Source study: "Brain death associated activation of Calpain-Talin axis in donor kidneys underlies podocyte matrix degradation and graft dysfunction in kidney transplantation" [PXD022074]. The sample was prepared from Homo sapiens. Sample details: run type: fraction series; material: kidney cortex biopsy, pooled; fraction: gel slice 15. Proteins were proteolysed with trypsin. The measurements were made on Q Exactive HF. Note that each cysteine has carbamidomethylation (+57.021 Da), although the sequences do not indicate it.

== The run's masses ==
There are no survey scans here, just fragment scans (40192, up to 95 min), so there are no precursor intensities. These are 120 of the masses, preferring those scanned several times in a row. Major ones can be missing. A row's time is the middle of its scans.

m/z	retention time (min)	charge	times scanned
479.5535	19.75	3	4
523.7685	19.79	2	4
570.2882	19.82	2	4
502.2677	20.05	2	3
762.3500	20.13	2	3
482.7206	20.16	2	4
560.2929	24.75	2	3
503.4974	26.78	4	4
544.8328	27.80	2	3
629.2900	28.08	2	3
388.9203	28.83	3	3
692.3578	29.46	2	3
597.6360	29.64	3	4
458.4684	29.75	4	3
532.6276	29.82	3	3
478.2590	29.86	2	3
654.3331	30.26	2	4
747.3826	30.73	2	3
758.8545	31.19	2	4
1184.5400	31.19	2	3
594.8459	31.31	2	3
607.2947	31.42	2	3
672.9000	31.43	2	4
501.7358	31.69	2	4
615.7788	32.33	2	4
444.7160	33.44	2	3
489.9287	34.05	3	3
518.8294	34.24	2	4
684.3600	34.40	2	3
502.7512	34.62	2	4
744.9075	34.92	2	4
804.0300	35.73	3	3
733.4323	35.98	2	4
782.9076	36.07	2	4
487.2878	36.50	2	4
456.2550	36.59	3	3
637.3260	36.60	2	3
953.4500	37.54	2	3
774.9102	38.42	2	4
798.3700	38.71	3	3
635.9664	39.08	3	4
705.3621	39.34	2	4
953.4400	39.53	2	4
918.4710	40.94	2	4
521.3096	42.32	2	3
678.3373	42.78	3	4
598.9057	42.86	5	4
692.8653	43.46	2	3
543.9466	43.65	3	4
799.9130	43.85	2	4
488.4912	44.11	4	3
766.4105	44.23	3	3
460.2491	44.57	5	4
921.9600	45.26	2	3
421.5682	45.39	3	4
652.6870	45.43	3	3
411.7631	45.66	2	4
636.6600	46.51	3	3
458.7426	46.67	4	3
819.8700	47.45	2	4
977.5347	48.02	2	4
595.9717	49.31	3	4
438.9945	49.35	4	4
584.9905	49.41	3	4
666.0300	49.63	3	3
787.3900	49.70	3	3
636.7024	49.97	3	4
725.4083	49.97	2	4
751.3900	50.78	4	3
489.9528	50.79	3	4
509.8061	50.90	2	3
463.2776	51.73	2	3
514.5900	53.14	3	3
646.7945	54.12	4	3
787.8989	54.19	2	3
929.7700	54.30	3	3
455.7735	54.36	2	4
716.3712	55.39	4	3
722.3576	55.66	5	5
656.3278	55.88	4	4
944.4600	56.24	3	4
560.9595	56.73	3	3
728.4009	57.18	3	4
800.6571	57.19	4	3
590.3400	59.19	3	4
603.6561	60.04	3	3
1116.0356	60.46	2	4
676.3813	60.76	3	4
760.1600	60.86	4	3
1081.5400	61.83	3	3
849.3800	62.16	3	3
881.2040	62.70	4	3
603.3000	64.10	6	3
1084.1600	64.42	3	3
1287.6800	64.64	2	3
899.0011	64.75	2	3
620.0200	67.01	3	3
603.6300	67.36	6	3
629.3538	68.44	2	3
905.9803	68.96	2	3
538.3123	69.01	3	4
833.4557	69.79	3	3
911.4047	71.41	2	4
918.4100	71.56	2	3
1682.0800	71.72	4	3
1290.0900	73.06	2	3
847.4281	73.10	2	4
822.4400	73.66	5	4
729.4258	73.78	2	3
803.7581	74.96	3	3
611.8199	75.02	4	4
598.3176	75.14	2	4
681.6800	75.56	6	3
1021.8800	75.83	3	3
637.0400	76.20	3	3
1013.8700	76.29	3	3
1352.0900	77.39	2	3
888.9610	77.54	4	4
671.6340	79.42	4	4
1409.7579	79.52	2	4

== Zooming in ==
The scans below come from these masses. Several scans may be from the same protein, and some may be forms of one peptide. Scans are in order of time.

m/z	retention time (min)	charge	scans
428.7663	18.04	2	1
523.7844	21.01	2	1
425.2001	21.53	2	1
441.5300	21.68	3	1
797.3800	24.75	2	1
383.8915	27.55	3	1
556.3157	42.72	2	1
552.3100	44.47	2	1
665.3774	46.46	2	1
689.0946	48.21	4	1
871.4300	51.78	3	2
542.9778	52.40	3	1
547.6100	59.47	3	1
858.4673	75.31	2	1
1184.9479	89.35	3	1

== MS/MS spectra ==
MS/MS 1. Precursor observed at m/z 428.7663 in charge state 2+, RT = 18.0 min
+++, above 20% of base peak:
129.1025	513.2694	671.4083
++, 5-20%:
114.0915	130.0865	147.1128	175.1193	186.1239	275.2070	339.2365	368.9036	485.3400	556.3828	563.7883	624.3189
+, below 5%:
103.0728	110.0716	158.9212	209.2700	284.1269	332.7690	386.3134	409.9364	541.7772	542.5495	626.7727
Explained peaks:
mz,ion
129.10,y1-18
130.09,y1-17
147.11,y1
186.12,b2
275.21,y2
284.13,b3-17
339.24,internal PIK
485.34,y4
556.38,y5
671.41,y6
Call: GKDAPIKK
How sure: high, 99%
Protein: Aprataxin (APTX, Q7Z2E3)

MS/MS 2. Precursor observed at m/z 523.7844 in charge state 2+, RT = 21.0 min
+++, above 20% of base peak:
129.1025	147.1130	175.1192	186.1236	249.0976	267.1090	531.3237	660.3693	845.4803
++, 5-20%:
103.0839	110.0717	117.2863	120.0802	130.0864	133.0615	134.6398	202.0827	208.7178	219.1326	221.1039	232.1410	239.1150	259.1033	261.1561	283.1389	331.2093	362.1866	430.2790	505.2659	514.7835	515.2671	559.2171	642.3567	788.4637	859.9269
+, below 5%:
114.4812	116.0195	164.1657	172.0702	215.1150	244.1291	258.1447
Explained peaks:
mz,ion
172.07,internal NG
175.12,y1
186.12,internal GK
202.08,b2
215.12,y2-17
232.14,y2
258.14,internal KE
259.10,b3
331.21,y3
430.28,y4
514.78,precursor-18^2+
515.27,precursor-17^2+
531.32,y5
642.36,y6-18
660.37,y6
788.46,y7
845.48,y8
Call: SNGKETVVGR
How sure: high, 99%
Protein: Cation-dependent mannose-6-phosphate receptor (M6PR, P20645)

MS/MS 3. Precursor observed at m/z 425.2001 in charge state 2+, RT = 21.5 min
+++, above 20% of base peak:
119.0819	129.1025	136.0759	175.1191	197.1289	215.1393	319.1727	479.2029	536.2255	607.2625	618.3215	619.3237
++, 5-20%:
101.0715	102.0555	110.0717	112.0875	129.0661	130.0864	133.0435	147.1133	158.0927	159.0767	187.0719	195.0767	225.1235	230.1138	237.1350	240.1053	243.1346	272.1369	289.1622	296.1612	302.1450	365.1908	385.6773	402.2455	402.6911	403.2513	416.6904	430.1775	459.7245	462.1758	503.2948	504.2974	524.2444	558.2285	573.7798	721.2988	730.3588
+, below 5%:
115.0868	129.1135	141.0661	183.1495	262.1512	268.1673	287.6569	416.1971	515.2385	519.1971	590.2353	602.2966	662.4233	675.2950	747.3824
Explained peaks:
mz,ion
101.07,internal AG-28
102.06,a1
112.09,immonium R-17
129.07,internal AG
129.11,immonium R
133.04,immonium C(cam)
158.09,y1-17
175.12,y1
215.14,a2
225.12,b2-18
240.11,y4^2+
243.13,b2
262.15,y2
296.16,b3-18
302.15,y3-17
319.17,y3
416.20,precursor-18^2+
462.18,y4-17
479.20,y4
519.20,y5-17
536.23,y5
590.24,y6-17
607.26,y6
Call: ELAGCGSR
How sure: high, 99%
Protein: NAD kinase 2, mitochondrial (NADK2, Q4G0N4)

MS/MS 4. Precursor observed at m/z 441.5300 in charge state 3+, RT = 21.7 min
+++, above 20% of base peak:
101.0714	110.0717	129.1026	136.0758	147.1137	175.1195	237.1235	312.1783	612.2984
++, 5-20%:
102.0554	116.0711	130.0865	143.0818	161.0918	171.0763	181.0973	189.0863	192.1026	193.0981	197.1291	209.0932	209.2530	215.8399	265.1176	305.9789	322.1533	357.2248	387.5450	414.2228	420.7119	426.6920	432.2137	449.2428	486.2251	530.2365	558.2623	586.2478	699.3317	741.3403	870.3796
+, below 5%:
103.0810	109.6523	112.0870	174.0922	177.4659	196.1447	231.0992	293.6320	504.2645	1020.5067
Explained peaks:
mz,ion
102.06,immonium E
110.07,immonium H
112.09,immonium R-17
136.08,immonium Y
161.09,internal ST-28
171.08,internal ST-18
175.12,y1
189.09,internal ST
231.10,internal TE
237.12,a2
265.12,b2
312.18,y2
426.69,y6-18^2+
432.21,y3-17
449.24,y3
486.23,y7^2+
612.30,y4
741.34,y5
870.38,y6
Call: TYSTEEYHHR
How sure: high, 99%
Protein: Pro-cathepsin H (CTSH, P09668)

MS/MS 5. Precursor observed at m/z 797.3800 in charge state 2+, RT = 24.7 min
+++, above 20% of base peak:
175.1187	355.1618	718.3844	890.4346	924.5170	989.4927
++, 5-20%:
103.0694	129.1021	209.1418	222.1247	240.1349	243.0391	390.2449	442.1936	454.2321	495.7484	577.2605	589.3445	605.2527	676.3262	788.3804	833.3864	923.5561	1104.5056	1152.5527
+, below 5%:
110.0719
Explained peaks:
mz,ion
175.12,y1
390.24,y3
442.19,b4
577.26,a5
605.25,b5
788.38,precursor-18^2+
989.49,y8
1152.55,y9
Call: QTDPYQEDNLKSR
How sure: fairly high, 90%
Protein: 5-azacytidine-induced protein 2 (AZI2, Q9H6S1)

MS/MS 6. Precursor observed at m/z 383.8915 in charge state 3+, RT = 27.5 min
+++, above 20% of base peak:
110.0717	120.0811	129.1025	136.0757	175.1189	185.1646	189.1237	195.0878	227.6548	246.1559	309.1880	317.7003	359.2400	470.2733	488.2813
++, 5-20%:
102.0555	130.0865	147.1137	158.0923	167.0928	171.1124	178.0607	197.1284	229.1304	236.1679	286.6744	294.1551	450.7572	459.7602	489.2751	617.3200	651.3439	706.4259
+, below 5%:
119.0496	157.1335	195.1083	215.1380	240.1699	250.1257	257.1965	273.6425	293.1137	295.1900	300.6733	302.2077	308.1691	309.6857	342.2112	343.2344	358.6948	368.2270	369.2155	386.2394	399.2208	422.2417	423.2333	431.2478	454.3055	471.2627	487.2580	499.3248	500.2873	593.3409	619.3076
Explained peaks:
mz,ion
102.06,immonium E
129.10,b2^2+
136.08,immonium Y
158.09,y1-17
175.12,y1
229.13,y2-17
240.17,b2-17
246.16,y2
257.20,b2
293.11,internal YE
342.21,y3-17
359.24,y3
368.23,b3-18
369.22,b3-17
386.24,b3
470.27,y4-18
471.26,y4-17
488.28,y4
499.32,b4
651.34,y5
Call: KKEIYELAR
How sure: high, 99%
Protein: Kynurenine/alpha-aminoadipate aminotransferase, mitochondrial (AADAT, Q8N5Z0)

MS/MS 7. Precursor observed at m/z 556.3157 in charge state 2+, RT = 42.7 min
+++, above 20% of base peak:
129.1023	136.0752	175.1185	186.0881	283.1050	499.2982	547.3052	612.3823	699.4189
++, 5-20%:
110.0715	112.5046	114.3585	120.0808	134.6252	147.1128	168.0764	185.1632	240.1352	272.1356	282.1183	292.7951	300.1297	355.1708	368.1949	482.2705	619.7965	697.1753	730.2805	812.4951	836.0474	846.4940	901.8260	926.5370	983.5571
Explained peaks:
mz,ion
168.08,b2-18
175.12,y1
186.09,b2
272.14,a3
282.12,b3-18
283.11,b3-17
300.13,b3
482.27,y4-17
499.30,y4
547.31,precursor-18^2+
612.38,y5
699.42,y6
812.50,y7
926.54,y8
983.56,y9
Call: QGNLSLPLNR
How sure: high, 99%
Protein: NAD kinase 2, mitochondrial (NADK2, Q4G0N4)

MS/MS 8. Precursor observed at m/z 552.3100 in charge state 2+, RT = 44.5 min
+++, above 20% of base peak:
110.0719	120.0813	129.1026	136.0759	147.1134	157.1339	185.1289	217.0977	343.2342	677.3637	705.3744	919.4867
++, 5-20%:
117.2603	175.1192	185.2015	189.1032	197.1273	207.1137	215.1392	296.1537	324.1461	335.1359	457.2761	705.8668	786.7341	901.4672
Explained peaks:
mz,ion
129.10,y1-18
136.08,immonium Y
147.11,y1
157.13,a2
185.13,b2
197.13,internal PV
335.14,internal GYN
343.23,y3
457.28,y4
677.36,y6
919.49,y8
Call: AIELGYNPVK
How sure: high, 99%
Protein: Molybdenum cofactor biosynthesis protein 1 (MOCS1, Q9NZB8)

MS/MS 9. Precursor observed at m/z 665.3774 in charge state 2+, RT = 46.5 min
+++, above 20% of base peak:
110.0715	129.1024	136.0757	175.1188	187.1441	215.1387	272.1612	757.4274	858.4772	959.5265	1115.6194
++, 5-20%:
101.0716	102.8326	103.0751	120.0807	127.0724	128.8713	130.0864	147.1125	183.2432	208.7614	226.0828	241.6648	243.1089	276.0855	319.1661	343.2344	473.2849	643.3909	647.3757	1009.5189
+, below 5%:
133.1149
Explained peaks:
mz,ion
175.12,y1
187.14,a2
215.14,b2
272.16,b3
473.28,y4
643.39,y6
757.43,y7
858.48,y8
959.53,y9
1115.62,y11
Call: TIGVTTNGINLAR
How sure: high, 99%
Protein: Molybdenum cofactor biosynthesis protein 1 (MOCS1, Q9NZB8)

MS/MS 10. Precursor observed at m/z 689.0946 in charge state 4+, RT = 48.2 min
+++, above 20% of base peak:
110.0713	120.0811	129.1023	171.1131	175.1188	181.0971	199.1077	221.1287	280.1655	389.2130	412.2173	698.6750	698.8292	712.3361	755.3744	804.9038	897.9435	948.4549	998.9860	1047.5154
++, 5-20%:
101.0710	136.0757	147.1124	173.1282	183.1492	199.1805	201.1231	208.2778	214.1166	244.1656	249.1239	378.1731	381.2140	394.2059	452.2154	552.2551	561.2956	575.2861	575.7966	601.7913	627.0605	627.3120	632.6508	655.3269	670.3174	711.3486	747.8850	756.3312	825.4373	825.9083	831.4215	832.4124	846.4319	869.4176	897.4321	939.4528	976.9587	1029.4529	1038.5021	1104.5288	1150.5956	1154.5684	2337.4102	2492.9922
Explained peaks:
mz,ion
110.07,immonium H
120.08,immonium F
171.11,internal IG
173.13,internal TV-28
175.12,y1
181.10,internal PT-18
199.11,internal PT
201.12,internal TV
214.12,internal VN
221.13,a2
249.12,b2
389.21,y3
412.22,internal PTVN
452.22,y8^2+
552.26,y10^2+
575.29,y5
601.79,y11^2+
627.06,y24^4+
627.31,y24^4+ iso1
632.65,y18^3+
670.32,y12^2+
698.68,y20^3+
698.83,y13^2+
755.37,y14^2+
804.90,y15^2+
869.42,y16^2+
897.94,y17^2+
939.45,y18-18^2+
948.45,y18^2+
998.99,y19^2+
1038.50,y20-18^2+
1047.52,y20^2+
1104.53,y21^2+
Call: TFPTVNPTTGEVIGHVAEGDRADVDR
How sure: high, 99%
Protein: Aldehyde dehydrogenase X, mitochondrial (ALDH1B1, P30837)
Probably mixed in: HFIEQGINVCLCQSYAK (3+, m/z 689.66): y1 147.11, y3 381.21, b6 712.34, y6 756.33, y8 1029.45

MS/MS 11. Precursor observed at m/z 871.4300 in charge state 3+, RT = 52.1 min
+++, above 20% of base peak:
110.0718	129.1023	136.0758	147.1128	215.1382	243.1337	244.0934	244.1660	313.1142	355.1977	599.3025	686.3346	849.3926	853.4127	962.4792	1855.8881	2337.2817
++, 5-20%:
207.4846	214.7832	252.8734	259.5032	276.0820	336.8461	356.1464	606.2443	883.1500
Explained peaks:
mz,ion
129.10,y1-18
136.08,immonium Y
147.11,y1
215.14,a2
243.13,b2
244.09,internal NE
244.17,y2
355.20,y3-18
356.15,internal PEE
599.30,y5
686.33,y6
849.39,y7
962.48,y8
Call: ELVEKVTNEYN(deam)ESLLYSPEEPK as its M+1 isotope
How sure: very low, 35%
Lower-ranked matches: ELVEKVTNEYNESLLYSPEEPK as its M+2 isotope (very low, 30%); ELVEKVTN(deam)EYNESLLYSPEEPK as its M+1 isotope (very low, 25%)
The extra dalton could be deamidation or an isotope peak.
Protein: NAD kinase 2, mitochondrial (NADK2, Q4G0N4)

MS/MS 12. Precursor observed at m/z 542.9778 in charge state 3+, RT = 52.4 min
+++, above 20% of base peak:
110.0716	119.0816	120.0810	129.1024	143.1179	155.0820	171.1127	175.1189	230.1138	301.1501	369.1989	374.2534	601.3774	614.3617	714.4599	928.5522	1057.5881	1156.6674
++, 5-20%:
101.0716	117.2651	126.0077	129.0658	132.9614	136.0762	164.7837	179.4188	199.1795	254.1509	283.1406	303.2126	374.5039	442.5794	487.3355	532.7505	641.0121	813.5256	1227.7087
Explained peaks:
mz,ion
101.07,immonium Q
143.12,a2
171.11,b2
175.12,y1
230.11,internal TQ
254.15,b3-18
283.14,internal ATQ-18
301.15,internal ATQ
303.21,y2
374.25,y3
487.34,y4
601.38,y5
614.36,y11^2+
714.46,y6
813.53,y7
928.55,y8
1057.59,y9
1156.67,y10
1227.71,y11
Call: VATQAVEDVLNIAKR
How sure: high, 99%
Protein: NAD kinase 2, mitochondrial (NADK2, Q4G0N4)

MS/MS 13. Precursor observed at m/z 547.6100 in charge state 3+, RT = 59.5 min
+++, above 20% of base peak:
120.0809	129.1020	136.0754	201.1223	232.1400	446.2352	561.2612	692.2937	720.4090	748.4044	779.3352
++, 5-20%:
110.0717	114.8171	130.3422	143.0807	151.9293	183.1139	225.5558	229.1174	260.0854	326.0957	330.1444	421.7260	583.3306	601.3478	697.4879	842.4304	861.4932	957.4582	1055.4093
Explained peaks:
mz,ion
120.08,immonium F
183.11,internal LS-18
201.12,internal LS
232.14,y2
330.14,y3-17
446.24,y4
561.26,y5
583.33,b5-18
601.35,b5
692.29,y6
748.40,b6
779.34,y7
861.49,b7
Call: FRVPTFLSMDVDGR as its M+1 isotope
How sure: high, 99%
Protein: Kynurenine/alpha-aminoadipate aminotransferase, mitochondrial (AADAT, Q8N5Z0)

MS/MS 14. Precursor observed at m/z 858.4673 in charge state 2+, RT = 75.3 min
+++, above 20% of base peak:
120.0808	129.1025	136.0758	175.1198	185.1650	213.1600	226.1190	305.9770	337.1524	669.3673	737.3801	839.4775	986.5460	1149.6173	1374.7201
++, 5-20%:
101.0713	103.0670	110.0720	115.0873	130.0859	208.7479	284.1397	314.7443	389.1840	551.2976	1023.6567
Explained peaks:
mz,ion
101.07,immonium Q
120.08,immonium F
136.08,immonium Y
175.12,y1
185.17,a2
213.16,b2
226.12,internal PQ
389.18,internal PQY
669.37,y5
839.48,y7
986.55,y8
1149.62,y9
1374.72,y11
Call: VIEPQYFGLAYLFR
How sure: fairly high, 90%
Protein: Leucine-rich PPR motif-containing protein, mitochondrial (LRPPRC, P42704)

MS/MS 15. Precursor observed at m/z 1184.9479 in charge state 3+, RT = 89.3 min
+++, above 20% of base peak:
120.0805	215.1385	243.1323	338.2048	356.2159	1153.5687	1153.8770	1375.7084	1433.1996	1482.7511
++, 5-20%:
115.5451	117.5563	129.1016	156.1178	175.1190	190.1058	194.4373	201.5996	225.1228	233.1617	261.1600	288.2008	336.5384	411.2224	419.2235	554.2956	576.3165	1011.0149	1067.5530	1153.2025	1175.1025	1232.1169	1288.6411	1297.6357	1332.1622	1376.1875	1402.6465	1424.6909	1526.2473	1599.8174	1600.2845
Explained peaks:
mz,ion
120.08,immonium F
129.10,y1-18
201.60,y4-17^2+
215.14,a2
225.12,b2-18
243.13,b2
261.16,internal LF
338.20,b3-18
356.22,b3
419.22,y4
Call: EILFSVDSSINQSIGGVILFHETLYQKDSQGK
How sure: low, 60%
Protein: Fructose-bisphosphate aldolase B (ALDOB, P05062), if the peptide is right

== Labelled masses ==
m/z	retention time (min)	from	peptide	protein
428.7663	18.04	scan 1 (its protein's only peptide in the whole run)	GKDAPIKK	APTX (rests on one peptide)
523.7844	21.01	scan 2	SNGKETVVGR	M6PR
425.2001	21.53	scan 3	ELAGCGSR	NADK2
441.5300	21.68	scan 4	TYSTEEYHHR	CTSH
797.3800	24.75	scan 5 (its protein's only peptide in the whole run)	QTDPYQEDNLKSR	AZI2 (rests on one peptide)
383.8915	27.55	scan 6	KKEIYELAR	AADAT
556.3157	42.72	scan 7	QGNLSLPLNR	NADK2
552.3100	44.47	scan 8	AIELGYNPVK	MOCS1
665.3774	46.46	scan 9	TIGVTTNGINLAR	MOCS1
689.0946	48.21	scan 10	TFPTVNPTTGEVIGHVAEGDRADVDR	ALDH1B1
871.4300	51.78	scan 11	ELVEKVTNEYN(deam)ESLLYSPEEPK as its M+1 isotope (uncertain)	NADK2
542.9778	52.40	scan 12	VATQAVEDVLNIAKR	NADK2
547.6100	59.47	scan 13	FRVPTFLSMDVDGR as its M+1 isotope	AADAT
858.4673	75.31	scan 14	VIEPQYFGLAYLFR	LRPPRC
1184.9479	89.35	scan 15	EILFSVDSSINQSIGGVILFHETLYQKDSQGK (uncertain)	ALDOB, if the peptide is right

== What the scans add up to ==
- Scans 3, 7, 11 and 12: 4 peptides of NAD kinase 2, mitochondrial (NADK2, Q4G0N4). These scans cover residues 54-61 and 326-372 of its 442 residues.
- Scans 6 and 13: 2 peptides of Kynurenine/alpha-aminoadipate aminotransferase, mitochondrial (AADAT, Q8N5Z0). These scans cover residues 213-221 and 241-254 of its 425 residues.
- Scans 8 and 9: 2 peptides of Molybdenum cofactor biosynthesis protein 1 (MOCS1, Q9NZB8). These scans cover residues 150-162 and 206-215 of its 636 residues.